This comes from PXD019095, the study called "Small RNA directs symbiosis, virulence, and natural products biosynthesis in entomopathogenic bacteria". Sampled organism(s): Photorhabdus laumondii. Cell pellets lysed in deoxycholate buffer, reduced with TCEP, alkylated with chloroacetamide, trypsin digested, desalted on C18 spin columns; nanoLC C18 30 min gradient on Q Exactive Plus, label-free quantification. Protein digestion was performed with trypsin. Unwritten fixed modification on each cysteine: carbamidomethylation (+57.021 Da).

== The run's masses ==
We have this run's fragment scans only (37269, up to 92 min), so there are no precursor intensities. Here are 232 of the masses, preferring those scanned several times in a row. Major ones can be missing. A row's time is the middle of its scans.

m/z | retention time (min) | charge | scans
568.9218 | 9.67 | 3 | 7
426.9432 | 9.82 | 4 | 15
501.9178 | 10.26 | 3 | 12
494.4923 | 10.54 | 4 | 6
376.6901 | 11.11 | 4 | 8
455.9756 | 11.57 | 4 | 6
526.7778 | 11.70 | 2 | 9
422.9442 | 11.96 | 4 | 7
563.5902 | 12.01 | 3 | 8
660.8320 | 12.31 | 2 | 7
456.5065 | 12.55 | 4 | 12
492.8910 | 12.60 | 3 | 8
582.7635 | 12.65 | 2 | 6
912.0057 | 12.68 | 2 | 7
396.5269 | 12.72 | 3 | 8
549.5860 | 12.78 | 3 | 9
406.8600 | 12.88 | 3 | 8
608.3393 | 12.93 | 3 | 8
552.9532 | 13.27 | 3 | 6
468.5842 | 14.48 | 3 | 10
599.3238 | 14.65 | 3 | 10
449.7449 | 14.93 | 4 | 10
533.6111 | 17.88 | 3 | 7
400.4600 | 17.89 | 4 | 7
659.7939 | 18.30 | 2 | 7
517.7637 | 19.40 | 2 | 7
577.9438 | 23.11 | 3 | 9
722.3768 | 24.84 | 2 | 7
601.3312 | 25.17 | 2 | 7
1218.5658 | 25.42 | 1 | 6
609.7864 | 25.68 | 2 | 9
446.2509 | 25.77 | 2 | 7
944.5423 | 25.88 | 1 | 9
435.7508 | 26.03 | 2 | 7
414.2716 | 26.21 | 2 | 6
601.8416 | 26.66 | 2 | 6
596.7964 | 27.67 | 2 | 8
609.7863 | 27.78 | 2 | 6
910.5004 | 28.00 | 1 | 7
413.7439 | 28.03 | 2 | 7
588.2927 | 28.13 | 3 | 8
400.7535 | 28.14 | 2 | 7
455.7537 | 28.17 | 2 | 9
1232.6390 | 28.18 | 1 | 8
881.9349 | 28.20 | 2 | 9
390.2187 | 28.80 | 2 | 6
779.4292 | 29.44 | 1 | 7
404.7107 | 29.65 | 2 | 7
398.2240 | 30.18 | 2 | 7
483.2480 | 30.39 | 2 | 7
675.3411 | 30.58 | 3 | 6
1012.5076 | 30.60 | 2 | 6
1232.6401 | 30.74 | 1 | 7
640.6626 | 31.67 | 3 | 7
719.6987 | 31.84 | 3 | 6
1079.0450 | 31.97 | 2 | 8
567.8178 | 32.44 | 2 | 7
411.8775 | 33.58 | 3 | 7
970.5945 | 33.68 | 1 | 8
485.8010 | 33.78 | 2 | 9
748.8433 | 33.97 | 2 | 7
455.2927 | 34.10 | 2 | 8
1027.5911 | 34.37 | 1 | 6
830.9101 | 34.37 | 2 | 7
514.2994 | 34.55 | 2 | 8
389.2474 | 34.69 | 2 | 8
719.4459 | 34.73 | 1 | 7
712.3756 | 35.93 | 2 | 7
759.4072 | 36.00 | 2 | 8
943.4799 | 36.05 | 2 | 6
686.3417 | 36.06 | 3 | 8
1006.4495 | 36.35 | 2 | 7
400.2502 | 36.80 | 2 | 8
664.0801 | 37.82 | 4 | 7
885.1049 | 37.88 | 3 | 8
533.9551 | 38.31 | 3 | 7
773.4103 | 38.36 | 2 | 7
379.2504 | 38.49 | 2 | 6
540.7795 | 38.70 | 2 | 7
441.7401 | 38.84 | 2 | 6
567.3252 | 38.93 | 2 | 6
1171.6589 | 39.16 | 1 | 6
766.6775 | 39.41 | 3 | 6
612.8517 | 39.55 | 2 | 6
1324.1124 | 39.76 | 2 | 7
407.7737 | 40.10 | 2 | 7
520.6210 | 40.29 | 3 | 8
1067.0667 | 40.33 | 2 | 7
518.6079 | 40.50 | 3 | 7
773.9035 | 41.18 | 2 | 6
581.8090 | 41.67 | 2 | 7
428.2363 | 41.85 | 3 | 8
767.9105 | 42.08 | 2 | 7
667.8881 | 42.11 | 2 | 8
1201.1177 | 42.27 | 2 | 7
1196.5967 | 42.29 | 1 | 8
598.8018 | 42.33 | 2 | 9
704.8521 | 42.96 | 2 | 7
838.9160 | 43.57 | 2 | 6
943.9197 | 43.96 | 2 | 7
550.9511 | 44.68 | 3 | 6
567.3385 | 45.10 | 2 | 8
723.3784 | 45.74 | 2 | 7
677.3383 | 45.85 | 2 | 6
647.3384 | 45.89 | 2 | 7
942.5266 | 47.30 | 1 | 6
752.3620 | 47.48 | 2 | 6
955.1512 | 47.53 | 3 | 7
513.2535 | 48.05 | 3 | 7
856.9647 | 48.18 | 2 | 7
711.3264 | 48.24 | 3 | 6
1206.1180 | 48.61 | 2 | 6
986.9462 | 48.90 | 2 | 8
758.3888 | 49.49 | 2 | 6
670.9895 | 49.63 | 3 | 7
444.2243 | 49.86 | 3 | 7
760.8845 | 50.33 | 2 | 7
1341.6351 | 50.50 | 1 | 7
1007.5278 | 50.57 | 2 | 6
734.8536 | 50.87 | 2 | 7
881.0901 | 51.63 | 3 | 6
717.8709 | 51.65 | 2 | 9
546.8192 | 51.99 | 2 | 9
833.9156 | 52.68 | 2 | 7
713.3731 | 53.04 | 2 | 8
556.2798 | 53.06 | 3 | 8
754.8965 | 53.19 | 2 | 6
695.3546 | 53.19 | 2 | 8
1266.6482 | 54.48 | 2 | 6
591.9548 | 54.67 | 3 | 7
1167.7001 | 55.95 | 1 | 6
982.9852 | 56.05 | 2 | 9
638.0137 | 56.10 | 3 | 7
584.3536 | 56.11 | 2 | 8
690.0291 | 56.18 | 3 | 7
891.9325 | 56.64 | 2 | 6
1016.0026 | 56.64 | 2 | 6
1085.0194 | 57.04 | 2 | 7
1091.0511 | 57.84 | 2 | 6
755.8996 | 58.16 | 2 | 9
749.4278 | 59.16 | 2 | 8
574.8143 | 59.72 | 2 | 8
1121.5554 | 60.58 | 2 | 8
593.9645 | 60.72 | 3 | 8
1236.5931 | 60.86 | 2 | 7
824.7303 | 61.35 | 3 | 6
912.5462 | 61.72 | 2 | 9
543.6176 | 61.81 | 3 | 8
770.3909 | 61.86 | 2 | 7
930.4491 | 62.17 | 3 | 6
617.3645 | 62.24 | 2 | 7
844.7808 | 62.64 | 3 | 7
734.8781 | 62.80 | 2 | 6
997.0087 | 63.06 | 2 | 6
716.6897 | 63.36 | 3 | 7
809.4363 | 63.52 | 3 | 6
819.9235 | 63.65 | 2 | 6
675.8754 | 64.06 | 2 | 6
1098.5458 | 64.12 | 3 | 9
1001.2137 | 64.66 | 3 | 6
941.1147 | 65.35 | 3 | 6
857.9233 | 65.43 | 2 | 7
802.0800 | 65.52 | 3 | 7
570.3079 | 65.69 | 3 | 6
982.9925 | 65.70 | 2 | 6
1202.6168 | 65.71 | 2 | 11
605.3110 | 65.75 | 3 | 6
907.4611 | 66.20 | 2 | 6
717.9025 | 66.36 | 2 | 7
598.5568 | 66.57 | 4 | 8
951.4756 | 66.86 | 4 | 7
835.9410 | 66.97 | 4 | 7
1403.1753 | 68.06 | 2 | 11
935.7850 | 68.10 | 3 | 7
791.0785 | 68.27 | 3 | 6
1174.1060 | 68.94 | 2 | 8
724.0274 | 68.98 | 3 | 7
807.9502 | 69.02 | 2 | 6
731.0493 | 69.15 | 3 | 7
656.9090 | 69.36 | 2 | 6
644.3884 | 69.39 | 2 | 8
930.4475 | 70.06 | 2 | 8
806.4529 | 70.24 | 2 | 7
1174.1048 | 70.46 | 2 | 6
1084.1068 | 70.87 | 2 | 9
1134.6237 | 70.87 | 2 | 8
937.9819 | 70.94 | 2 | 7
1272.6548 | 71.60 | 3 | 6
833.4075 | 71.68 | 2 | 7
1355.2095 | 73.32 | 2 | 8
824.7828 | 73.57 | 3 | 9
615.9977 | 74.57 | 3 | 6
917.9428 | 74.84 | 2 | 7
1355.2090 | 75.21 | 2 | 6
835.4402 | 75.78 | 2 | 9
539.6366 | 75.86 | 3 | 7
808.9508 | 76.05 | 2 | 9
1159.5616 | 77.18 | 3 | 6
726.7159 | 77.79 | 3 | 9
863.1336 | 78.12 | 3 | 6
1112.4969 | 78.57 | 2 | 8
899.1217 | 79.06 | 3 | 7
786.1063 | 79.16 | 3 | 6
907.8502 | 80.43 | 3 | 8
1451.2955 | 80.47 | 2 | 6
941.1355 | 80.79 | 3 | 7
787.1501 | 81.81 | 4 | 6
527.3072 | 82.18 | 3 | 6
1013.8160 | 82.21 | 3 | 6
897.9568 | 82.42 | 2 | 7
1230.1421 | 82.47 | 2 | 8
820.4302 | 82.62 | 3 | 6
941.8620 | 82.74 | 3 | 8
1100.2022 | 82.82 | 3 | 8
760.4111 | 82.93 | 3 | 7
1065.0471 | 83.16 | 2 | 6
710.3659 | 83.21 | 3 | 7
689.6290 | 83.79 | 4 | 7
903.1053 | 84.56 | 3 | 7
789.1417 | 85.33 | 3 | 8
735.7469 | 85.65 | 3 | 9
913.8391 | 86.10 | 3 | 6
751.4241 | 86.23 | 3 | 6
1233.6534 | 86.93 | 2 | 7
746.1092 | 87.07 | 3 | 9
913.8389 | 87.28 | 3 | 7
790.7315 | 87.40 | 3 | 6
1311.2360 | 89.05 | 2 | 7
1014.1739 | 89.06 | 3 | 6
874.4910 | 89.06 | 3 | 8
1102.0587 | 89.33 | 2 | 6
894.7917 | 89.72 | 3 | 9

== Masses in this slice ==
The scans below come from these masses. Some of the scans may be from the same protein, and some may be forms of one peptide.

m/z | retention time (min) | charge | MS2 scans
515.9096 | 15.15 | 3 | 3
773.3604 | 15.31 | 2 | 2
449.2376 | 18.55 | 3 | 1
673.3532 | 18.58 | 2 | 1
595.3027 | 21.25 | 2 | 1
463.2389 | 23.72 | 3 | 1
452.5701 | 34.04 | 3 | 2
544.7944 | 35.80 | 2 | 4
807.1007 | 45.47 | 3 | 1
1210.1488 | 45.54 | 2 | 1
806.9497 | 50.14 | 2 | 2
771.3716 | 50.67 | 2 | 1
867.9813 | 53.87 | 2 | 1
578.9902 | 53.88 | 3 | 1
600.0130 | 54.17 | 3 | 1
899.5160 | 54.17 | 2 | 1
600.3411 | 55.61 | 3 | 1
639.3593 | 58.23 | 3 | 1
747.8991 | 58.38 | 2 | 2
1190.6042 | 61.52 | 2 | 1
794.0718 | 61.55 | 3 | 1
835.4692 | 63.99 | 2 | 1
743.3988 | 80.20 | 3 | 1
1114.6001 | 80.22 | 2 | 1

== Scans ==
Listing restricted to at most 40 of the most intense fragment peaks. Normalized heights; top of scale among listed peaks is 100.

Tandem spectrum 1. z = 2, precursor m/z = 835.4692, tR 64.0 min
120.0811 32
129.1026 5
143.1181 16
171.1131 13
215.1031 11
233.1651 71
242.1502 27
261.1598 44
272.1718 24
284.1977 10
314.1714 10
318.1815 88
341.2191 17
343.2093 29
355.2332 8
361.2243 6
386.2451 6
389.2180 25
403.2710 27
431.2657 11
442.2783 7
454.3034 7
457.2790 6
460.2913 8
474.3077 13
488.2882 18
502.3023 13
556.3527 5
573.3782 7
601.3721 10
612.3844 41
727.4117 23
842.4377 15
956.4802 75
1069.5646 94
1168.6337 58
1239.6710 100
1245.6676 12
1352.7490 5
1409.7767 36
Peptide matches:
#1 FIGIAVINDDGLVAPR - 0.99
Fragment ions:
- 120.0811: immonium F
- 143.1181: int IG-CO
- 171.1131: int IG
- 233.1651: a2+
- 242.1502: int GIA
- 261.1598: b2+
- 272.1718: y2+
- 284.1977: int IGI
- 318.1815: b3+
- 341.2191: int GIAV
- 343.2093: y3+
- 355.2332: int IGIA
- 403.2710: a4+
- 431.2657: b4+
- 442.2783: y4+
- 474.3077: a5+
- 502.3023: b5+
- 573.3782: a6+
- 601.3721: b6+
- 612.3844: y6+
- 727.4117: y7+
- 842.4377: y8+
- 956.4802: y9+
- 1069.5646: y10+
- 1168.6337: y11+
- 1239.6710: y12+
- 1352.7490: y13+
- 1409.7767: y14+

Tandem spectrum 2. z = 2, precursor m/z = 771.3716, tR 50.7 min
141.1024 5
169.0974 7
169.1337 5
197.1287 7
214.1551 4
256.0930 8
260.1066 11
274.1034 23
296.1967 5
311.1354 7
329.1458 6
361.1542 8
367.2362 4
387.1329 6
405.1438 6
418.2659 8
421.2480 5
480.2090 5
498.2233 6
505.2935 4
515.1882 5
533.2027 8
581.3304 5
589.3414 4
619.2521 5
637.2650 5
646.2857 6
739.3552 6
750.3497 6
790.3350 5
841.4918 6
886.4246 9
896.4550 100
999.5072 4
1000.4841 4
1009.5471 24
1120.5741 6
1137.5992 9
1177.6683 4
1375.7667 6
Peptide matches:
#1 GDTMQIPSMYSALK - 0.90
Fragment ions:
- 256.0930: b3-H2O+
- 260.1066: int MQ
- 274.1034: b3+
- 361.1542: int TMQ
- 387.1329: b4-H2O+
- 405.1438: b4+
- 418.2659: y4+
- 515.1882: b5-H2O+
- 533.2027: b5+
- 581.3304: y5+
- 637.2650: int PSMYSA
- 646.2857: b6+
- 896.4550: y8+
- 1009.5471: y9+
- 1120.5741: y10-NH3+
- 1137.5992: y10+
Apparently also in the isolation window: FGQDEAAAPIVAPAPVVAPTPAPAPVVENKR (4+, m/z 770.67): b8+ 790.3350, y7+ 841.4918, b10+ 1000.4841, y11+ 1177.6683, y13+ 1375.7667

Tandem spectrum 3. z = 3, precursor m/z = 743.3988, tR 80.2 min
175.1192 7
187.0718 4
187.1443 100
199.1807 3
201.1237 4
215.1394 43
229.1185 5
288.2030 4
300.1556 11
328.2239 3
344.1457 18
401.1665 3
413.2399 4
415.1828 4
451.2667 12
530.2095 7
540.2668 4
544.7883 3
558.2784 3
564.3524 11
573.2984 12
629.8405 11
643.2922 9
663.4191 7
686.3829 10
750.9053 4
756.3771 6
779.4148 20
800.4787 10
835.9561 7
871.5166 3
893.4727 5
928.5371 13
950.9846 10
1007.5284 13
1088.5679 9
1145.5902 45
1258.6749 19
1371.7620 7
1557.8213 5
Peptide matches:
#1 TIIDDLGELLGCGAHVIYLR - 0.99
Fragment ions:
- 175.1192: y1+
- 187.0718: int GE
- 187.1443: a2+
- 201.1237: int ID-CO
- 215.1394: b2+
- 229.1185: int ID
- 288.2030: y2+
- 300.1556: int LGE
- 328.2239: b3+
- 344.1457: int IDD
- 401.1665: int DDLG
- 413.2399: int LGEL
- 415.1828: int DLGE
- 451.2667: y3+
- 540.2668: b5-H2O+
- 544.7883: y9++
- 558.2784: b5+
- 564.3524: y4+
- 573.2984: y10++
- 629.8405: y11++
- 663.4191: y5+
- 686.3829: y12++
- 750.9053: y13++
- 779.4148: y14++
- 800.4787: y6+
- 835.9561: y15++
- 871.5166: y7+
- 893.4727: y16++
- 928.5371: y8+
- 950.9846: y17++
- 1007.5284: y18++
- 1088.5679: y9+
- 1145.5902: y10+
- 1258.6749: y11+
- 1371.7620: y12+
- 1557.8213: y14+

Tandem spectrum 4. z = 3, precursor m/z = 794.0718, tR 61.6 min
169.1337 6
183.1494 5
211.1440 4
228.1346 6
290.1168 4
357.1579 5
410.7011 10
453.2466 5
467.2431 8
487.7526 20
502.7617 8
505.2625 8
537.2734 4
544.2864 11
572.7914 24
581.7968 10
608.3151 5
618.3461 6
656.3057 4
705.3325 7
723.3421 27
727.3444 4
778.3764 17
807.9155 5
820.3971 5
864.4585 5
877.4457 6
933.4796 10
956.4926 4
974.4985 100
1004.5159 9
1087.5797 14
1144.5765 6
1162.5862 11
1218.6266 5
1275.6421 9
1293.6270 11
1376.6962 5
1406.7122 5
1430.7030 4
Peptide matches:
#1 AGHTGALDPLATGMLPVCLGEATK - 0.99
Fragment ions:
- 183.1494: int PL-CO
- 211.1440: int PL
- 290.1168: int TGM
- 357.1579: int PVC
- 410.7011: b9++
- 467.2431: b10++
- 487.7526: y9++
- 502.7617: b11++
- 505.2625: y5+
- 572.7914: b13-H2O++
- 581.7968: b13++
- 608.3151: b7+
- 618.3461: y6+
- 656.3057: int PVCLGE
- 705.3325: b8-H2O+
- 723.3421: b8+
- 778.3764: y7+
- 820.3971: b9+
- 877.4457: y8+
- 933.4796: b10+
- 956.4926: y9-H2O+
- 974.4985: y9+
- 1004.5159: b11+
- 1087.5797: y10+
- 1144.5765: b13-H2O+
- 1162.5862: b13+
- 1218.6266: y11+
- 1275.6421: y12+
- 1293.6270: b14+
- 1376.6962: y13+
- 1406.7122: b15+
- 1430.7030: y14-NH3+

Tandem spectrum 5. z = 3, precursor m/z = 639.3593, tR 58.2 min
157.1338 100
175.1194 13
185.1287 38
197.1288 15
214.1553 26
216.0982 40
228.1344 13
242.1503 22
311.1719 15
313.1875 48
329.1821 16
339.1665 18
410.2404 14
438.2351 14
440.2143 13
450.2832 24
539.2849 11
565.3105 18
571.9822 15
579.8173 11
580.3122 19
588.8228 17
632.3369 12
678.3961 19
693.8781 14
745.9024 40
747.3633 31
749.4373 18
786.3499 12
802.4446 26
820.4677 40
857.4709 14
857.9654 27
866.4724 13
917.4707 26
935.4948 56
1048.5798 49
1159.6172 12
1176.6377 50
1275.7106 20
Peptide matches:
#1 AIQLSQVQLDAALDKFR - 0.99
Fragment ions:
- 157.1338: a2+
- 175.1194: y1+
- 185.1287: b2+
- 214.1553: int IQ-CO
- 216.0982: int SQ
- 228.1344: int QV
- 242.1503: int IQ
- 311.1719: int QLS-H2O
- 313.1875: b3+
- 329.1821: int QLS
- 450.2832: y3+
- 565.3105: y4+
- 579.8173: y10-H2O++
- 580.3122: y10-NH3++
- 588.8228: y10++
- 678.3961: y5+
- 693.8781: y12-NH3++
- 745.9024: y13++
- 749.4373: y6+
- 802.4446: y14++
- 820.4677: y7+
- 857.4709: y15-H2O++
- 857.9654: y15-NH3++
- 866.4724: y15++
- 935.4948: y8+
- 1048.5798: y9+
- 1159.6172: y10-NH3+
- 1176.6377: y10+
- 1275.7106: y11+

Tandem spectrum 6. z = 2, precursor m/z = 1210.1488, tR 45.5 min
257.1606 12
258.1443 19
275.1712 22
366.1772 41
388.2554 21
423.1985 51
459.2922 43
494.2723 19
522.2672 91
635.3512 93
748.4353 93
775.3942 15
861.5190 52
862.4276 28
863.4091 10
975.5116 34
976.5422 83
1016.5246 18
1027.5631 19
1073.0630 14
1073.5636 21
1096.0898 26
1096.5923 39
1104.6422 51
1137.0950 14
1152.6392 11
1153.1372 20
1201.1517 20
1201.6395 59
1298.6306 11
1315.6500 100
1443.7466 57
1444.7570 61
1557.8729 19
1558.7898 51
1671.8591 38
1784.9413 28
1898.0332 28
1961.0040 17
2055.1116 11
Peptide matches:
#1 DIHGVLLLDKPQDISSNDALQK - 0.99
Fragment ions:
- 257.1606: y2-H2O+
- 258.1443: y2-NH3+
- 275.1712: y2+
- 366.1772: b3+
- 388.2554: y3+
- 423.1985: b4+
- 459.2922: y4+
- 494.2723: a5+
- 522.2672: b5+
- 635.3512: b6+
- 748.4353: b7+
- 775.3942: y7+
- 861.5190: b8+
- 862.4276: y8+
- 975.5116: y9+
- 976.5422: b9+
- 1016.5246: b19++
- 1027.5631: y19++
- 1073.0630: b20++
- 1073.5636: b20++ isotope
- 1096.0898: y20++
- 1096.5923: y20++ isotope
- 1104.6422: b10+
- 1137.0950: b21++
- 1152.6392: y21++
- 1153.1372: y21++ isotope
- 1201.1517: prec-H2O++
- 1201.6395: prec-NH3++
- 1298.6306: y12-NH3+
- 1315.6500: y12+
- 1443.7466: y13+
- 1444.7570: y13+ isotope
- 1557.8729: b14+
- 1671.8591: y15+
- 1784.9413: y16+
- 1898.0332: y17+
- 1961.0040: b18+

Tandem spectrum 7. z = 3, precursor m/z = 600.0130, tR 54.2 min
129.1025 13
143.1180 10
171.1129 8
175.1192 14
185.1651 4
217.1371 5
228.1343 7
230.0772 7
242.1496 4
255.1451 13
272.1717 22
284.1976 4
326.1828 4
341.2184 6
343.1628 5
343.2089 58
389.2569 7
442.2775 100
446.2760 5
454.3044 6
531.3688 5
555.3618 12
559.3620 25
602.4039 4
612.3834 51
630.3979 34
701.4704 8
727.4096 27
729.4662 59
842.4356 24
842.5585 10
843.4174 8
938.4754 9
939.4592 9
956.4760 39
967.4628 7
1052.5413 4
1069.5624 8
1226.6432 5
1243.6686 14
Compared with scan 1, the neutral mass is about 128.09 Da heavier. The peaks in common include scan 1's y2+, y3+, y4+, y6+, y7+, y8+, y9+ and y10+. Moved by the same mass: scan 1's b2+ to 389.2569 (b3+ here), b3+ to 446.2760 (b4+ here), b4+ to 559.3620 (b5+ here), b5+ to 630.3979 (b6+ here), b6+ to 729.4662 (b7+ here).
Peptide matches:
#1 KFIGIAVINDDGLVAPR - 0.99
Fragment ions:
- 143.1180: int IG-CO
- 171.1129: int IG
- 175.1192: y1+
- 228.1343: int IN
- 230.0772: int ND
- 242.1496: int GIA
- 255.1451: y2-NH3+
- 272.1717: y2+
- 284.1976: int IGI
- 326.1828: y3-NH3+
- 341.2184: int GIAV
- 343.1628: int IND
- 343.2089: y3+
- 389.2569: b3+
- 442.2775: y4+
- 446.2760: b4+
- 531.3688: a5+
- 555.3618: y5+
- 559.3620: b5+
- 602.4039: a6+
- 612.3834: y6+
- 630.3979: b6+
- 701.4704: a7+
- 727.4096: y7+
- 729.4662: b7+
- 842.4356: y8+
- 842.5585: b8+
- 938.4754: y9-H2O+
- 939.4592: y9-NH3+
- 956.4760: y9+
- 1052.5413: y10-NH3+
- 1069.5624: y10+
- 1226.6432: b12-NH3+
- 1243.6686: b12+

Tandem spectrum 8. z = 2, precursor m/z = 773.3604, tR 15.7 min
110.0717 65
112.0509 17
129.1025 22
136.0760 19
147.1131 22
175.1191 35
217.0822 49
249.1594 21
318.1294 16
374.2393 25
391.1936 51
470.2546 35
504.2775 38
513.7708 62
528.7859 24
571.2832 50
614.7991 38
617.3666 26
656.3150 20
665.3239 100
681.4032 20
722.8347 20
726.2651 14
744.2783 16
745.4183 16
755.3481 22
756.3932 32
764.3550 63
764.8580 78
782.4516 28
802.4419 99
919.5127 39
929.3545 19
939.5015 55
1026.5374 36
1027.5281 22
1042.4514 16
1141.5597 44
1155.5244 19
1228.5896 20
Peptide matches:
#1 TDTSDSHGQIISER - 0.99
Fragment ions:
- 110.0717: immonium H
- 175.1191: y1+
- 217.0822: b2+
- 318.1294: b3+
- 391.1936: y3+
- 470.2546: y8++
- 504.2775: y4+
- 513.7708: y9++
- 571.2832: y10++
- 614.7991: y11++
- 617.3666: y5+
- 656.3150: y12-H2O++
- 665.3239: y12++
- 722.8347: y13++
- 726.2651: b7-H2O+
- 744.2783: b7+
- 745.4183: y6+
- 764.3550: prec-H2O++
- 764.8580: prec-H2O++ isotope
- 802.4419: y7+
- 929.3545: b9+
- 939.5015: y8+
- 1026.5374: y9+
- 1027.5281: y9+ isotope
- 1042.4514: b10+
- 1141.5597: y10+
- 1155.5244: b11+
- 1228.5896: y11+

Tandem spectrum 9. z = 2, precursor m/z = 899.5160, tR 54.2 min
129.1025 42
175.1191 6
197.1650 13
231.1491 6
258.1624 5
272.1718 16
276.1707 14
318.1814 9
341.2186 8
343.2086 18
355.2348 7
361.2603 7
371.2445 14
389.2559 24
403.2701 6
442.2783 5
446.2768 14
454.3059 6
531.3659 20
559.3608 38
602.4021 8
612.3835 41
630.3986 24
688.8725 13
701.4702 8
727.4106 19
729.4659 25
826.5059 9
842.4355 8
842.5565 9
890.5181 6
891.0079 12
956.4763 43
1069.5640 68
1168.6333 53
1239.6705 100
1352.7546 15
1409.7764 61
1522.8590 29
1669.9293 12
Same neutral mass as scan 7, at another charge and at about the same time. Recurring here: that scan's y2+, y3+, y4+, y6+, y7+, y8+, y9+ and y10+.
Peptide matches:
#1 KFIGIAVINDDGLVAPR - 0.99
Fragment ions:
- 175.1191: y1+
- 258.1624: b2-H2O+
- 272.1718: y2+
- 276.1707: b2+
- 318.1814: int FIG
- 341.2186: int GIAV
- 343.2086: y3+
- 355.2348: int IGIA
- 361.2603: a3+
- 371.2445: b3-H2O+
- 389.2559: b3+
- 442.2783: y4+
- 446.2768: b4+
- 531.3659: a5+
- 559.3608: b5+
- 602.4021: a6+
- 612.3835: y6+
- 630.3986: b6+
- 701.4702: a7+
- 727.4106: y7+
- 729.4659: b7+
- 842.4355: y8+
- 842.5565: b8+
- 890.5181: prec-H2O++
- 891.0079: prec-NH3++
- 956.4763: y9+
- 1069.5640: y10+
- 1168.6333: y11+
- 1239.6705: y12+
- 1352.7546: y13+
- 1409.7764: y14+
- 1522.8590: y15+
- 1669.9293: y16+

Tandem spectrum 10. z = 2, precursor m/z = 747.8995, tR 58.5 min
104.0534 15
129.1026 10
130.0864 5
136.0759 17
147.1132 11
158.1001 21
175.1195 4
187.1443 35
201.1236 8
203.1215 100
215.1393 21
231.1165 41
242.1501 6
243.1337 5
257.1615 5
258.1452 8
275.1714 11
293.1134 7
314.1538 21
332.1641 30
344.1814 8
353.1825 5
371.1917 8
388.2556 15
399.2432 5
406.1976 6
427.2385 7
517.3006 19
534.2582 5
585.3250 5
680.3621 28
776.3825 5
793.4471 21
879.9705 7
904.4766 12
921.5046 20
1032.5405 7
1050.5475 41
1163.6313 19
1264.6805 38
Peptide matches:
#1 MVTLEQLYELQK - 0.99
Fragment ions:
- 104.0534: immonium M
- 129.1026: y1-H2O+
- 130.0864: y1-NH3+
- 136.0759: immonium Y
- 147.1132: y1+
- 187.1443: int TL-CO
- 201.1236: int VT
- 203.1215: a2+
- 215.1393: int TL
- 231.1165: b2+
- 242.1501: int QL
- 243.1337: int LE
- 257.1615: y2-H2O+
- 258.1452: y2-NH3+
- 275.1714: y2+
- 293.1134: int YE
- 314.1538: b3-H2O+
- 332.1641: b3+
- 344.1814: int TLE
- 353.1825: int LEQ-H2O
- 371.1917: int LEQ
- 388.2556: y3+
- 406.1976: int LYE
- 427.2385: b4-H2O+
- 517.3006: y4+
- 534.2582: int EQLY
- 680.3621: y5+
- 793.4471: y6+
- 904.4766: y7-NH3+
- 921.5046: y7+
- 1032.5405: y8-H2O+
- 1050.5475: y8+
- 1163.6313: y9+
- 1264.6805: y10+

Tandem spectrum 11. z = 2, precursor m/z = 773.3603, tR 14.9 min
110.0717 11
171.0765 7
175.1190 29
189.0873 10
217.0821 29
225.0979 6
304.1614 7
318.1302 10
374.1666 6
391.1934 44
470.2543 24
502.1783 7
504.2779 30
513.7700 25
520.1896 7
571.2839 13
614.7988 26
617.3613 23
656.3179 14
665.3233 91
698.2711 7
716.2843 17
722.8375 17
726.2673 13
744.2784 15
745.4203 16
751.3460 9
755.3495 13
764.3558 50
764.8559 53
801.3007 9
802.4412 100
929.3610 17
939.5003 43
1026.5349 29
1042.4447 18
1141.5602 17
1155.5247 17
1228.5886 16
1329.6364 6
The same precursor as scan 8. Recurring here: that scan's y9+, y9++, y10+, y10++, y11+, y11++, y12++ and y13++.
Peptide matches:
#1 TDTSDSHGQIISER - 0.99
Fragment ions:
- 110.0717: immonium H
- 175.1190: y1+
- 189.0873: a2+
- 217.0821: b2+
- 225.0979: int SH
- 304.1614: y2+
- 318.1302: b3+
- 374.1666: y3-NH3+
- 391.1934: y3+
- 470.2543: y8++
- 502.1783: b5-H2O+
- 504.2779: y4+
- 513.7700: y9++
- 520.1896: b5+
- 571.2839: y10++
- 614.7988: y11++
- 617.3613: y5+
- 656.3179: y12-H2O++
- 665.3233: y12++
- 716.2843: a7+
- 722.8375: y13++
- 726.2673: b7-H2O+
- 744.2784: b7+
- 745.4203: y6+
- 764.3558: prec-H2O++
- 764.8559: prec-H2O++ isotope
- 801.3007: b8+
- 802.4412: y7+
- 929.3610: b9+
- 939.5003: y8+
- 1026.5349: y9+
- 1042.4447: b10+
- 1141.5602: y10+
- 1155.5247: b11+
- 1228.5886: y11+
- 1329.6364: y12+

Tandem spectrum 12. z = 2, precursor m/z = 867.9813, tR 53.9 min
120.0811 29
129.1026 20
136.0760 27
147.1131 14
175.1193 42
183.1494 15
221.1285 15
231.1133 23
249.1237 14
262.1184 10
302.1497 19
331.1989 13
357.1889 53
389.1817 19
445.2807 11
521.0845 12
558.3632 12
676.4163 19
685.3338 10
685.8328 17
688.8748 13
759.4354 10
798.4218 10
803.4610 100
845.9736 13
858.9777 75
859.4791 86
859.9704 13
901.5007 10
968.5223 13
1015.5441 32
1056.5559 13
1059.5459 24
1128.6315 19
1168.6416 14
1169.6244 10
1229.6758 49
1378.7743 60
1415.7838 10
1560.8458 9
Peptide matches:
#1 EARPITVYELQFIR - 0.90
Fragment ions:
- 120.0811: immonium F
- 136.0760: immonium Y
- 175.1193: y1+
- 357.1889: b3+
- 676.4163: y5+
- 759.4354: y12-NH3++
- 803.4610: y13++
- 858.9777: prec-H2O++
- 859.4791: prec-H2O++ isotope
- 859.9704: prec-H2O++ 2nd isotope
- 968.5223: y7+
- 1059.5459: b9+
- 1168.6416: y9+
- 1378.7743: y11+
- 1560.8458: b13+

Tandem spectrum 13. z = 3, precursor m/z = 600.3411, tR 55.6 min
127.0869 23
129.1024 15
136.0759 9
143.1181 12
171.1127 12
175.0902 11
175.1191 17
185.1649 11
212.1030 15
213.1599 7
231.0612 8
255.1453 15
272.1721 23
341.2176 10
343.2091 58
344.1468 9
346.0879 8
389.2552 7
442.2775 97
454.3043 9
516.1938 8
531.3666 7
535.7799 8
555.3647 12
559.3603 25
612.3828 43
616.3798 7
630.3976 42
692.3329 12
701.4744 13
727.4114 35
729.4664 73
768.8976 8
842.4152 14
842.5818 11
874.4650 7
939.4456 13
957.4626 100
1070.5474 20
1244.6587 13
Compared with scan 9, this peptide measures about 0.98 Da heavier. Recurring here: scan 9's b6+, b7+, y1+, y2+, y3+, y4+, y6+ and y7+. Moved by the same mass: that scan's y9+ to 957.4626, y10+ to 1070.5474.
Peptide matches:
#1 KFIGIAVIN[+0.9840]DDGLVAPR - 0.99
Fragment ions:
- 143.1181: int IG-CO
- 171.1127: int IG
- 175.1191: y1+
- 185.1649: int VI-CO
- 213.1599: int VI
- 231.0612: int N[+0.9840]D
- 255.1453: y2-NH3+
- 272.1721: y2+
- 341.2176: int GIAV
- 343.2091: y3+
- 344.1468: int IN[+0.9840]D
- 346.0879: int N[+0.9840]DD
- 389.2552: b3+
- 442.2775: y4+
- 531.3666: a5+
- 535.7799: y10++
- 555.3647: y5+
- 559.3603: b5+
- 612.3828: y6+
- 630.3976: b6+
- 701.4744: a7+
- 727.4114: y7+
- 729.4664: b7+
- 939.4456: y9-H2O+
- 957.4626: y9+
- 1070.5474: y10+
- 1244.6587: b12+

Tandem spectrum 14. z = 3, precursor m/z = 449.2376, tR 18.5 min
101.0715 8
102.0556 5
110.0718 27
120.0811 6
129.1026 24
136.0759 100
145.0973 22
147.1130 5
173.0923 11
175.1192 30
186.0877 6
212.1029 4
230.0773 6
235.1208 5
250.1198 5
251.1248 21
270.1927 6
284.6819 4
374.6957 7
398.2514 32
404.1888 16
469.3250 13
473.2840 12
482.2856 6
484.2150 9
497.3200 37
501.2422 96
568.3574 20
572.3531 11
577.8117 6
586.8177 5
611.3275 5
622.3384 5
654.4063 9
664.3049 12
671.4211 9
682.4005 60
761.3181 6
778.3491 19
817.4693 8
Peptide matches:
#1 RLQVANYPNDR - 0.99
Fragment ions:
- 101.0715: immonium Q
- 136.0759: immonium Y
- 175.1192: y1+
- 186.0877: int AN
- 212.1029: int PN
- 230.0773: int ND
- 251.1248: y4++
- 270.1927: b2+
- 284.6819: b5++
- 398.2514: b3+
- 404.1888: y3+
- 469.3250: a4+
- 484.2150: y4-NH3+
- 497.3200: b4+
- 501.2422: y4+
- 568.3574: b5+
- 654.4063: a6+
- 664.3049: y5+
- 682.4005: b6+
- 761.3181: y6-NH3+
- 778.3491: y6+

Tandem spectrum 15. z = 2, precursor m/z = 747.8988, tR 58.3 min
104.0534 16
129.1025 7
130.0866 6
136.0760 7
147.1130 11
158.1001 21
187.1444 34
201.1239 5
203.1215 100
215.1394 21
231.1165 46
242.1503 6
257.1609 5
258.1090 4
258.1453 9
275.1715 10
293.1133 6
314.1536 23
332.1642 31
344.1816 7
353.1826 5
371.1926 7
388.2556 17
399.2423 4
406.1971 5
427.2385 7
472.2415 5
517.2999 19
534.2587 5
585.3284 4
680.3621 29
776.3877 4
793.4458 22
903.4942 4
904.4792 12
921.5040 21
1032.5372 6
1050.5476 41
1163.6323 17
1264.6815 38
Same precursor as scan 10 and at about the same time. The peaks in common include that scan's y3+, y4+, y5+, y6+, y7+, y8+, y9+ and y10+.
Peptide matches:
#1 MVTLEQLYELQK - 0.99
Fragment ions:
- 104.0534: immonium M
- 129.1025: y1-H2O+
- 130.0866: y1-NH3+
- 136.0760: immonium Y
- 147.1130: y1+
- 187.1444: int TL-CO
- 201.1239: int VT
- 203.1215: a2+
- 215.1394: int TL
- 231.1165: b2+
- 242.1503: int QL
- 257.1609: y2-H2O+
- 258.1090: int EQ
- 258.1453: y2-NH3+
- 275.1715: y2+
- 293.1133: int YE
- 314.1536: b3-H2O+
- 332.1642: b3+
- 344.1816: int TLE
- 353.1826: int LEQ-H2O
- 371.1926: int LEQ
- 388.2556: y3+
- 406.1971: int LYE
- 427.2385: b4-H2O+
- 472.2415: int TLEQ
- 517.2999: y4+
- 534.2587: int EQLY
- 680.3621: y5+
- 793.4458: y6+
- 903.4942: y7-H2O+
- 904.4792: y7-NH3+
- 921.5040: y7+
- 1032.5372: y8-H2O+
- 1050.5476: y8+
- 1163.6323: y9+
- 1264.6815: y10+

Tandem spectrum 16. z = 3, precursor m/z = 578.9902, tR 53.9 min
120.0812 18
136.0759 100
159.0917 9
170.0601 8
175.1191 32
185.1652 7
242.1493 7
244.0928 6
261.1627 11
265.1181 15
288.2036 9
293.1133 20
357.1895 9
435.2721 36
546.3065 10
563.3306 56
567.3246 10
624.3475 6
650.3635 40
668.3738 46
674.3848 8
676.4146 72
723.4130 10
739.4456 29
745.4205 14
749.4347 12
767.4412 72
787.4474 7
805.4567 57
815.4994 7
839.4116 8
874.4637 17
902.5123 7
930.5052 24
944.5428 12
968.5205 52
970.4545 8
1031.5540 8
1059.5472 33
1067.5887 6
Same neutral mass as scan 12, in a different charge state and at about the same time. Recurring here: scan 12's b3+, b9+, y1+, y5+ and y7+.
Peptide matches:
#1 EARPITVYELQFIR - 0.99
Fragment ions:
- 120.0812: immonium F
- 136.0759: immonium Y
- 175.1191: y1+
- 242.1493: int LQ
- 261.1627: int FI
- 265.1181: int YE-CO
- 288.2036: y2+
- 293.1133: int YE
- 357.1895: b3+
- 435.2721: y3+
- 546.3065: y4-NH3+
- 563.3306: y4+
- 567.3246: b5+
- 650.3635: b6-H2O+
- 668.3738: b6+
- 676.4146: y5+
- 739.4456: a7+
- 749.4347: b7-H2O+
- 767.4412: b7+
- 787.4474: y6-H2O+
- 805.4567: y6+
- 902.5123: a8+
- 930.5052: b8+
- 968.5205: y7+
- 1031.5540: a9+
- 1059.5472: b9+
- 1067.5887: y8+

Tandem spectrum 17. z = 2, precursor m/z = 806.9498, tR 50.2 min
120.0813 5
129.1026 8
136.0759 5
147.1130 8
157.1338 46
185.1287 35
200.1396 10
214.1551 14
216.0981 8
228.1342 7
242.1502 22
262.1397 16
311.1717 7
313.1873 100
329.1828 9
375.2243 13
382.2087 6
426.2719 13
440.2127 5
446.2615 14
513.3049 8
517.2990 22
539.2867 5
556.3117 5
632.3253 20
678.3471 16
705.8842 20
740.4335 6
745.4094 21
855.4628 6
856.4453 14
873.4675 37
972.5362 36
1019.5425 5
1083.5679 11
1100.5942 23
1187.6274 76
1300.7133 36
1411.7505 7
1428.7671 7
Compared with scan 5, the neutral mass is about 303.17 Da lighter. Shared peaks include scan 5's b2+ and b3+. Shifted by that mass: that scan's y3+ to 147.1130 (y1+ here), y4+ to 262.1397 (y2+ here), y5+ to 375.2243 (y3+ here), y6+ to 446.2615 (y4+ here), y7+ to 517.2990 (y5+ here).
Peptide matches:
#1 AIQLSQVQLDAALDK - 0.99
Fragment ions:
- 129.1026: y1-H2O+
- 147.1130: y1+
- 157.1338: a2+
- 185.1287: b2+
- 200.1396: int QV-CO
- 214.1551: int IQ-CO
- 216.0981: int SQ
- 228.1342: int QV
- 242.1502: int IQ
- 262.1397: y2+
- 311.1717: int QLS-H2O
- 313.1873: b3+
- 329.1828: int QLS
- 375.2243: y3+
- 426.2719: b4+
- 446.2615: y4+
- 513.3049: b5+
- 517.2990: y5+
- 632.3253: y6+
- 705.8842: y13-H2O++
- 740.4335: b7+
- 745.4094: y7+
- 855.4628: y8-H2O+
- 856.4453: y8-NH3+
- 873.4675: y8+
- 972.5362: y9+
- 1083.5679: y10-NH3+
- 1100.5942: y10+
- 1187.6274: y11+
- 1300.7133: y12+
- 1411.7505: y13-NH3+
- 1428.7671: y13+

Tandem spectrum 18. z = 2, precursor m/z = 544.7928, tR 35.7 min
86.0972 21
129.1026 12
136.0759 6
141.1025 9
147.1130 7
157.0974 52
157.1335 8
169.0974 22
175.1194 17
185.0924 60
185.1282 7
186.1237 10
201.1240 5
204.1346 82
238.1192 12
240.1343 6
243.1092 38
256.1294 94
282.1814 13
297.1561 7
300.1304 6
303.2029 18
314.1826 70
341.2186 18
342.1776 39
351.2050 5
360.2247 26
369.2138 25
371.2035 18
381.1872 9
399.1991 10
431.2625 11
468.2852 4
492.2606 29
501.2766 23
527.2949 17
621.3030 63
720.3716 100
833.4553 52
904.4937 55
Peptide matches:
#1 SPALVESMVR - 0.99
Fragment ions:
- 86.0972: immonium L/I
- 141.1025: int PA-CO
- 157.0974: a2+
- 157.1335: int AL-CO
- 169.0974: int PA
- 175.1194: y1+
- 185.0924: b2+
- 185.1282: int AL
- 238.1192: b3-H2O+
- 256.1294: b3+
- 282.1814: int PAL
- 341.2186: a4+
- 351.2050: b4-H2O+
- 369.2138: b4+
- 468.2852: b5+
- 492.2606: y4+
- 501.2766: y9++
- 621.3030: y5+
- 720.3716: y6+
- 833.4553: y7+
- 904.4937: y8+

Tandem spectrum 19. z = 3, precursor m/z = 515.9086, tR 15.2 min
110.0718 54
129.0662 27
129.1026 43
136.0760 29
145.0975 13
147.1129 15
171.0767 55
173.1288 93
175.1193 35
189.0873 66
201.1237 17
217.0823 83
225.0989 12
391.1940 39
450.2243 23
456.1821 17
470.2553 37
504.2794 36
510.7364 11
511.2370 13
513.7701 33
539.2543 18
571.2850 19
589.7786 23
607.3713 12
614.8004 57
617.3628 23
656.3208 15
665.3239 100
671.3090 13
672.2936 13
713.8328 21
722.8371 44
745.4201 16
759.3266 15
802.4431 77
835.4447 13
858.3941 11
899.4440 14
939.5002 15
The same neutral mass as scan 11, at another charge and at about the same time. Recurring here: scan 11's y7+, y8+, y8++, y9++, y10++, y11++, y12++ and y13++.
Peptide matches:
#1 TDTSDSHGQIISER - 0.99
Fragment ions:
- 110.0718: immonium H
- 173.1288: int IS-CO
- 175.1193: y1+
- 189.0873: a2+
- 201.1237: int IS
- 217.0823: b2+
- 225.0989: int SH
- 391.1940: y3+
- 456.1821: b9-H2O++
- 470.2553: y8++
- 504.2794: y4+
- 513.7701: y9++
- 571.2850: y10++
- 614.8004: y11++
- 617.3628: y5+
- 656.3208: y12-H2O++
- 665.3239: y12++
- 713.8328: y13-H2O++
- 722.8371: y13++
- 745.4201: y6+
- 802.4431: y7+
- 939.5002: y8+

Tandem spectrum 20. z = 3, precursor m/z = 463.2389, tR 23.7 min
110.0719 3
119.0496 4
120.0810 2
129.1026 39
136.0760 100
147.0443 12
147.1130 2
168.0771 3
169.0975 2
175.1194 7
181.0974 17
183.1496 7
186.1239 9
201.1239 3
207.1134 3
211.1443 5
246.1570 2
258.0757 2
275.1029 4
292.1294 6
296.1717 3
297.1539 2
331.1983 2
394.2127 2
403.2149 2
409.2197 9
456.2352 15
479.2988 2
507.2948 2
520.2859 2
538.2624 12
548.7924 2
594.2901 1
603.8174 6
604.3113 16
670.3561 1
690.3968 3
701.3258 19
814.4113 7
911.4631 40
Peptide matches:
#1 YQGKPLYEYAR - 0.99
Fragment ions:
- 136.0760: immonium Y
- 175.1194: y1+
- 183.1496: int PL-CO
- 186.1239: int GK
- 211.1443: int PL
- 246.1570: y2+
- 275.1029: b2-NH3+
- 292.1294: b2+
- 409.2197: y3+
- 456.2352: y7++
- 520.2859: y8++
- 538.2624: y4+
- 548.7924: y9++
- 603.8174: y10-H2O++
- 604.3113: y10-NH3++
- 670.3561: b6-NH3+
- 701.3258: y5+
- 814.4113: y6+
- 911.4631: y7+

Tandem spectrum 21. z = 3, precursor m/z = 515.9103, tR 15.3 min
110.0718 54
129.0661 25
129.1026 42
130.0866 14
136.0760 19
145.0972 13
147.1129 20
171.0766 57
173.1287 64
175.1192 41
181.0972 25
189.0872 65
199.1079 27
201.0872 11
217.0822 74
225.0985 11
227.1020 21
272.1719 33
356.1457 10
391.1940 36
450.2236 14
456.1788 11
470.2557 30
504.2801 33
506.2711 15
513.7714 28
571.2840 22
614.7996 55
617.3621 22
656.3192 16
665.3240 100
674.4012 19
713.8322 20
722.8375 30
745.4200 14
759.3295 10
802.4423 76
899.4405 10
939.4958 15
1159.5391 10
Same neutral mass as scan 8, at another charge and at about the same time. Shared peaks include that scan's y7+, y8+, y8++, y9++, y10++, y11++, y12++ and y13++.
Peptide matches:
#1 TDTSDSHGQIISER - 0.99
Fragment ions:
- 110.0718: immonium H
- 175.1192: y1+
- 189.0872: a2+
- 217.0822: b2+
- 225.0985: int SH
- 391.1940: y3+
- 456.1788: b9-H2O++
- 470.2557: y8++
- 504.2801: y4+
- 513.7714: y9++
- 571.2840: y10++
- 614.7996: y11++
- 617.3621: y5+
- 656.3192: y12-H2O++
- 665.3240: y12++
- 713.8322: y13-H2O++
- 722.8375: y13++
- 745.4200: y6+
- 802.4423: y7+
- 939.4958: y8+

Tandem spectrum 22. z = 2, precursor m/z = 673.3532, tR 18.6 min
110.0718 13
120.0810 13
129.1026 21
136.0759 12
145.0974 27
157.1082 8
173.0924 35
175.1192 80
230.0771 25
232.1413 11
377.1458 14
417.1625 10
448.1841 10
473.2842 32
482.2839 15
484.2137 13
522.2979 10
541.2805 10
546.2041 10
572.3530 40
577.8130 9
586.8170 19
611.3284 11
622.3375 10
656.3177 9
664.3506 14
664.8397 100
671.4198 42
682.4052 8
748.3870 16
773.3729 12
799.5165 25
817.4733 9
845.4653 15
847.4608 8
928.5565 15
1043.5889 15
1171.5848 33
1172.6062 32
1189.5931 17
Peptide matches:
#1 RLQVANYPNDR - 0.90
Fragment ions:
- 136.0759: immonium Y
- 157.1082: y1-H2O+
- 175.1192: y1+
- 484.2137: y4-NH3+
- 664.3506: prec-H2O++
- 664.8397: prec-NH3++
- 682.4052: b6+
- 817.4733: a7+
- 845.4653: b7+
- 1171.5848: b10+
- 1172.6062: b10+ isotope
- 1189.5931: y10+

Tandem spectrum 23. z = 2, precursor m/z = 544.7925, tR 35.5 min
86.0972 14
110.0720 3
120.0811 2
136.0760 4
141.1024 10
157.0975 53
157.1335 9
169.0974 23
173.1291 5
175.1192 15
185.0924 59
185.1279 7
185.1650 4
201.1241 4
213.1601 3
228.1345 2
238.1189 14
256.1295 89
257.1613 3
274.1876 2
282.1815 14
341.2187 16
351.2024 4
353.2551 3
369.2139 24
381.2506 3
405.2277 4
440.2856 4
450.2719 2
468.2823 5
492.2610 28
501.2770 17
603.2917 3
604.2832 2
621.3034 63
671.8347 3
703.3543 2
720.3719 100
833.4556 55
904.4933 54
The same precursor as scan 18 and at about the same time. Shared peaks include scan 18's b5+, y1+, y4+, y5+, y6+, y7+, y8+ and y9++.
Peptide matches:
#1 SPALVESMVR - 0.99
Fragment ions:
- 86.0972: immonium L/I
- 141.1024: int PA-CO
- 157.0975: a2+
- 157.1335: int AL-CO
- 169.0974: int PA
- 175.1192: y1+
- 185.0924: b2+
- 185.1279: int AL
- 185.1650: int LV-CO
- 213.1601: int LV
- 228.1345: a3+
- 238.1189: b3-H2O+
- 256.1295: b3+
- 257.1613: y2-NH3+
- 274.1876: y2+
- 282.1815: int PAL
- 341.2187: a4+
- 351.2024: b4-H2O+
- 369.2139: b4+
- 381.2506: int PALV
- 405.2277: y3+
- 440.2856: a5+
- 450.2719: b5-H2O+
- 468.2823: b5+
- 492.2610: y4+
- 501.2770: y9++
- 603.2917: y5-H2O+
- 621.3034: y5+
- 720.3719: y6+
- 833.4556: y7+
- 904.4933: y8+

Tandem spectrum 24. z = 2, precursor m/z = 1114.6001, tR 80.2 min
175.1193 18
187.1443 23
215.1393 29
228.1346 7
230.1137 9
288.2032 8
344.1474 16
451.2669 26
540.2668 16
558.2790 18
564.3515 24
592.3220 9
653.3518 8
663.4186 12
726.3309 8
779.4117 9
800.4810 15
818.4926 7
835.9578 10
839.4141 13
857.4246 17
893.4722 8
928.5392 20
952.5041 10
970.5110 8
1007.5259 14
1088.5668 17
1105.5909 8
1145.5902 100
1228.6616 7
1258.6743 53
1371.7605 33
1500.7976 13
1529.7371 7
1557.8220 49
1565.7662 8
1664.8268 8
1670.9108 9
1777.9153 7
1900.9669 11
The same neutral mass as scan 3, in a different charge state and at about the same time. The peaks in common include scan 3's y10+, y11+, y12+, y14+, y14++, y15++, y16++ and y18++.
Peptide matches:
#1 TIIDDLGELLGCGAHVIYLR - 0.90
Fragment ions:
- 175.1193: y1+
- 187.1443: a2+
- 215.1393: b2+
- 288.2032: y2+
- 344.1474: int IDD
- 451.2669: y3+
- 540.2668: b5-H2O+
- 558.2790: b5+
- 564.3515: y4+
- 653.3518: b6-H2O+
- 663.4186: y5+
- 779.4117: y14++
- 800.4810: y6+
- 835.9578: y15++
- 839.4141: b8-H2O+
- 857.4246: b8+
- 893.4722: y16++
- 928.5392: y8+
- 952.5041: b9-H2O+
- 970.5110: b9+
- 1007.5259: y18++
- 1088.5668: y9+
- 1105.5909: prec-H2O++
- 1145.5902: y10+
- 1258.6743: y11+
- 1371.7605: y12+
- 1500.7976: y13+
- 1557.8220: y14+
- 1565.7662: b15+
- 1664.8268: b16+
- 1670.9108: y15+
- 1777.9153: b17+
- 1900.9669: y17+

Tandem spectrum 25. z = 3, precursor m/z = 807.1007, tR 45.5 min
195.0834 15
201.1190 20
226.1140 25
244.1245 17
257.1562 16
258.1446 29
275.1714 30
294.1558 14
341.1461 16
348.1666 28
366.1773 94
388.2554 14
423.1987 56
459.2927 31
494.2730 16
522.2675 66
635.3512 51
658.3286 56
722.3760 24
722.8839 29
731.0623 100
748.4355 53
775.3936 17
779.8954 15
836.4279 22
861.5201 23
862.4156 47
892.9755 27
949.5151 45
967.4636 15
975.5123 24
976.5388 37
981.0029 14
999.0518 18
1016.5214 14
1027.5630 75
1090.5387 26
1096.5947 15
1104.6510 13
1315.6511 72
The same neutral mass as scan 6, at another charge and at about the same time. Shared peaks include scan 6's b19++, y2+, y3+, y4+, y7+, y9+, y12+ and y19++.
Peptide matches:
#1 DIHGVLLLDKPQDISSNDALQK - 0.99
Fragment ions:
- 244.1245: int DK
- 257.1562: y2-H2O+
- 258.1446: y2-NH3+
- 275.1714: y2+
- 294.1558: int HGV
- 341.1461: int PQD
- 348.1666: b3-H2O+
- 366.1773: b3+
- 388.2554: y3+
- 423.1987: b4+
- 459.2927: y4+
- 494.2730: a5+
- 522.2675: b5+
- 635.3512: b6+
- 658.3286: y12++
- 722.3760: y13++
- 722.8839: y13++ isotope
- 731.0623: y20+++
- 748.4355: b7+
- 775.3936: y7+
- 779.8954: y14++
- 836.4279: y15++
- 861.5201: b8+
- 892.9755: y16++
- 949.5151: y17++
- 975.5123: y9+
- 976.5388: b9+
- 981.0029: b18++
- 999.0518: y18++
- 1016.5214: b19++
- 1027.5630: y19++
- 1090.5387: y10+
- 1104.6510: b10+
- 1315.6511: y12+

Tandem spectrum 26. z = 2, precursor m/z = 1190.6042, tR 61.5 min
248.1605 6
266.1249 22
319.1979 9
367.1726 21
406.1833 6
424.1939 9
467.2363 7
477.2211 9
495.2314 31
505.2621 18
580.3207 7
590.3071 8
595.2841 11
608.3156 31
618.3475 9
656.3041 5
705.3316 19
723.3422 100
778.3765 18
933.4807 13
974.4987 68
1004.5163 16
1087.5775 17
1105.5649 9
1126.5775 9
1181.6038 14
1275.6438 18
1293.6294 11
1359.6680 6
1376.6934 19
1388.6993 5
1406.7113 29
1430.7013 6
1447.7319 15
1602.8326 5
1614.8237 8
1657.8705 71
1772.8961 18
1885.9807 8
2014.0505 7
Same neutral mass as scan 4, at another charge and at about the same time. Recurring here: that scan's b15+, y5+, y6+, y7+, y9+, y10+, y12+ and y13+.
Peptide matches:
#1 AGHTGALDPLATGMLPVCLGEATK - 0.99
Fragment ions:
- 248.1605: y2+
- 266.1249: b3+
- 319.1979: y3+
- 367.1726: b4+
- 406.1833: b5-H2O+
- 424.1939: b5+
- 467.2363: a6+
- 477.2211: b6-H2O+
- 495.2314: b6+
- 505.2621: y5+
- 580.3207: a7+
- 590.3071: b7-H2O+
- 608.3156: b7+
- 618.3475: y6+
- 656.3041: int PVCLGE
- 705.3316: b8-H2O+
- 723.3422: b8+
- 778.3765: y7+
- 933.4807: b10+
- 974.4987: y9+
- 1004.5163: b11+
- 1087.5775: y10+
- 1105.5649: b12+
- 1126.5775: y22++
- 1181.6038: prec-H2O++
- 1275.6438: y12+
- 1293.6294: b14+
- 1359.6680: y13-NH3+
- 1376.6934: y13+
- 1388.6993: b15-H2O+
- 1406.7113: b15+
- 1430.7013: y14-NH3+
- 1447.7319: y14+
- 1602.8326: b17+
- 1657.8705: y16+
- 1772.8961: y17+
- 1885.9807: y18+
- 2014.0505: y20+

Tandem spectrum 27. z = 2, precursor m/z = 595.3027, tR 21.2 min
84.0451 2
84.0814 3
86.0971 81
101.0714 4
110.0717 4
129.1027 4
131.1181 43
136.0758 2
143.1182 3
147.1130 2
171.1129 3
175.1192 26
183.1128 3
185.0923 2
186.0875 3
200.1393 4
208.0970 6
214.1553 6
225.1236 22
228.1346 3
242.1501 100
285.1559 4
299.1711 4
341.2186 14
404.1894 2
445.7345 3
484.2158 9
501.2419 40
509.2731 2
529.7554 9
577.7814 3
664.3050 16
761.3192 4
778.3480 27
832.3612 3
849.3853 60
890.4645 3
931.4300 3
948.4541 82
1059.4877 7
Against scan 14, the neutral mass is about 156.10 Da lighter. Recurring here: that scan's y1+, y3+, y4+, y5+ and y6+. Moved by the same mass: that scan's b3+ to 242.1501 (b2+ here), b4+ to 341.2186 (b3+ here).
Peptide matches:
#1 LQVANYPNDR - 0.99
Fragment ions:
- 84.0451: immonium Q-NH3
- 86.0971: immonium L/I
- 101.0714: immonium Q
- 136.0758: immonium Y
- 143.1182: int VA-CO
- 171.1129: int VA
- 175.1192: y1+
- 186.0875: int AN
- 200.1393: int QV-CO
- 214.1553: a2+
- 225.1236: b2-NH3+
- 228.1346: int QV
- 242.1501: b2+
- 285.1559: int VAN
- 299.1711: int QVA
- 341.2186: b3+
- 404.1894: y3+
- 484.2158: y4-NH3+
- 501.2419: y4+
- 509.2731: b5-NH3+
- 529.7554: y9-H2O++
- 664.3050: y5+
- 761.3192: y6-NH3+
- 778.3480: y6+
- 832.3612: y7-NH3+
- 849.3853: y7+
- 931.4300: y8-NH3+
- 948.4541: y8+
- 1059.4877: y9-NH3+

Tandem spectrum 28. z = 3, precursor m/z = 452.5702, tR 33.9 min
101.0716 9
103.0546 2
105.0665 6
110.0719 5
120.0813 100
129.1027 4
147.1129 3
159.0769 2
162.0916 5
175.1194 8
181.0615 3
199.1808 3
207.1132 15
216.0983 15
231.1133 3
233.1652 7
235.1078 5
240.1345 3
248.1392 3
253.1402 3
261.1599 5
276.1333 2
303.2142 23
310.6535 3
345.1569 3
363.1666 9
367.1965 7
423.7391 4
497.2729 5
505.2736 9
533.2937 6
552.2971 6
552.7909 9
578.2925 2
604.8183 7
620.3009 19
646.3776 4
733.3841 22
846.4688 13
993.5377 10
Peptide matches:
#1 FSQFLLDSDKR - 0.99
Fragment ions:
- 101.0716: immonium Q
- 120.0813: immonium F
- 175.1194: y1+
- 207.1132: a2+
- 216.0983: int SQ
- 233.1652: int FL-CO
- 235.1078: b2+
- 248.1392: int QF-CO
- 253.1402: y4++
- 261.1599: int FL
- 276.1333: int QF
- 303.2142: y2+
- 310.6535: y5++
- 345.1569: b3-H2O+
- 363.1666: b3+
- 367.1965: y6++
- 423.7391: y7++
- 497.2729: y8++
- 505.2736: y4+
- 552.2971: y9-H2O++
- 552.7909: y9-NH3++
- 604.8183: y10++
- 620.3009: y5+
- 733.3841: y6+
- 846.4688: y7+
- 993.5377: y8+

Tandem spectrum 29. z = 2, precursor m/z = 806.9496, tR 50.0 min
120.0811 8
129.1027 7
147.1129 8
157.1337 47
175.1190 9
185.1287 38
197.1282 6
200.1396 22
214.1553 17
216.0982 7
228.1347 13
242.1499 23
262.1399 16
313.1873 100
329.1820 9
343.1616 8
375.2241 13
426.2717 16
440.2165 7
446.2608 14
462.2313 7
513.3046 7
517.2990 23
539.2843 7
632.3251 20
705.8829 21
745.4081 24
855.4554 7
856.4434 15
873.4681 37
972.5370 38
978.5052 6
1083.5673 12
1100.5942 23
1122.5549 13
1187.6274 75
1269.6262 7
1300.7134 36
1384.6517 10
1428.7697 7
Same precursor as scan 17 and at about the same time. Shared peaks include that scan's y6+, y7+, y8+, y9+, y10+, y11+, y12+ and y13+.
Peptide matches:
#1 AIQLSQVQLDAALDK - 0.99
Fragment ions:
- 129.1027: y1-H2O+
- 147.1129: y1+
- 157.1337: a2+
- 185.1287: b2+
- 214.1553: int IQ-CO
- 216.0982: int SQ
- 242.1499: int IQ
- 262.1399: y2+
- 313.1873: b3+
- 329.1820: int QLS
- 375.2241: y3+
- 426.2717: b4+
- 446.2608: y4+
- 513.3046: b5+
- 517.2990: y5+
- 632.3251: y6+
- 705.8829: y13-H2O++
- 745.4081: y7+
- 855.4554: y8-H2O+
- 856.4434: y8-NH3+
- 873.4681: y8+
- 972.5370: y9+
- 1083.5673: y10-NH3+
- 1100.5942: y10+
- 1187.6274: y11+
- 1300.7134: y12+
- 1428.7697: y13+
Apparently also in the isolation window: NIDFGSGQFAITADR (2+, m/z 806.39): y1+ 175.1190, b2+ 228.1347, b3+ 343.1616, y4+ 462.2313, y9+ 978.5052, y11+ 1122.5549, y12+ 1269.6262, y13+ 1384.6517

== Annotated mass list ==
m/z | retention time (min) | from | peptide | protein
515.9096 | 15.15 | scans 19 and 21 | TDTSDSHGQIISER | truB
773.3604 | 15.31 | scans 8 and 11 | TDTSDSHGQIISER | truB
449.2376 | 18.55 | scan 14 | RLQVANYPNDR | truB
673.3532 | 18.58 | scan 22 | RLQVANYPNDR | truB
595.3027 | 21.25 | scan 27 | LQVANYPNDR | truB
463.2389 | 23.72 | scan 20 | YQGKPLYEYAR | truB
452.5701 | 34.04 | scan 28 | FSQFLLDSDKR | truB
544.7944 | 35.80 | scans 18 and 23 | SPALVESMVR | truB
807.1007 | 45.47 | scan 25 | DIHGVLLLDKPQDISSNDALQK | truB
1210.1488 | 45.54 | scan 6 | DIHGVLLLDKPQDISSNDALQK | truB
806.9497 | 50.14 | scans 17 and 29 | AIQLSQVQLDAALDK | truB
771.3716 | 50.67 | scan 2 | GDTMQIPSMYSALK | truB
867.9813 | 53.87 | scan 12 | EARPITVYELQFIR | truB
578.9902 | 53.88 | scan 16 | EARPITVYELQFIR | truB
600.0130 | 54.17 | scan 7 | KFIGIAVINDDGLVAPR | truB
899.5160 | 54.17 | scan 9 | KFIGIAVINDDGLVAPR | truB
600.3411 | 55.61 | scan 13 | KFIGIAVIN[+0.9840]DDGLVAPR | truB
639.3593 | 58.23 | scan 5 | AIQLSQVQLDAALDKFR | truB
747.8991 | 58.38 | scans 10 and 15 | MVTLEQLYELQK | truB
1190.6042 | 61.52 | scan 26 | AGHTGALDPLATGMLPVCLGEATK | truB
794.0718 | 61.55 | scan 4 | AGHTGALDPLATGMLPVCLGEATK | truB
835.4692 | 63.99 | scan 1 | FIGIAVINDDGLVAPR | truB
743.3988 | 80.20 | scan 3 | TIIDDLGELLGCGAHVIYLR | truB
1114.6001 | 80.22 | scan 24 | TIIDDLGELLGCGAHVIYLR | truB

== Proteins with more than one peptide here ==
- Scans 1, 2, 3, 4, 5, 6, 7, 8, 9, 10, 11, 12, 13, 14, 15, 16, 17, 18, 19, 20, 21, 22, 23, 24, 25, 26, 27, 28 and 29: 16 peptides of tRNA pseudouridine synthase B (truB, Q7MAY1). These scans cover residues 9-30, 40-74, 85-140, 148-161, 181-223, 274-283 and 291-307 of its 315 residues.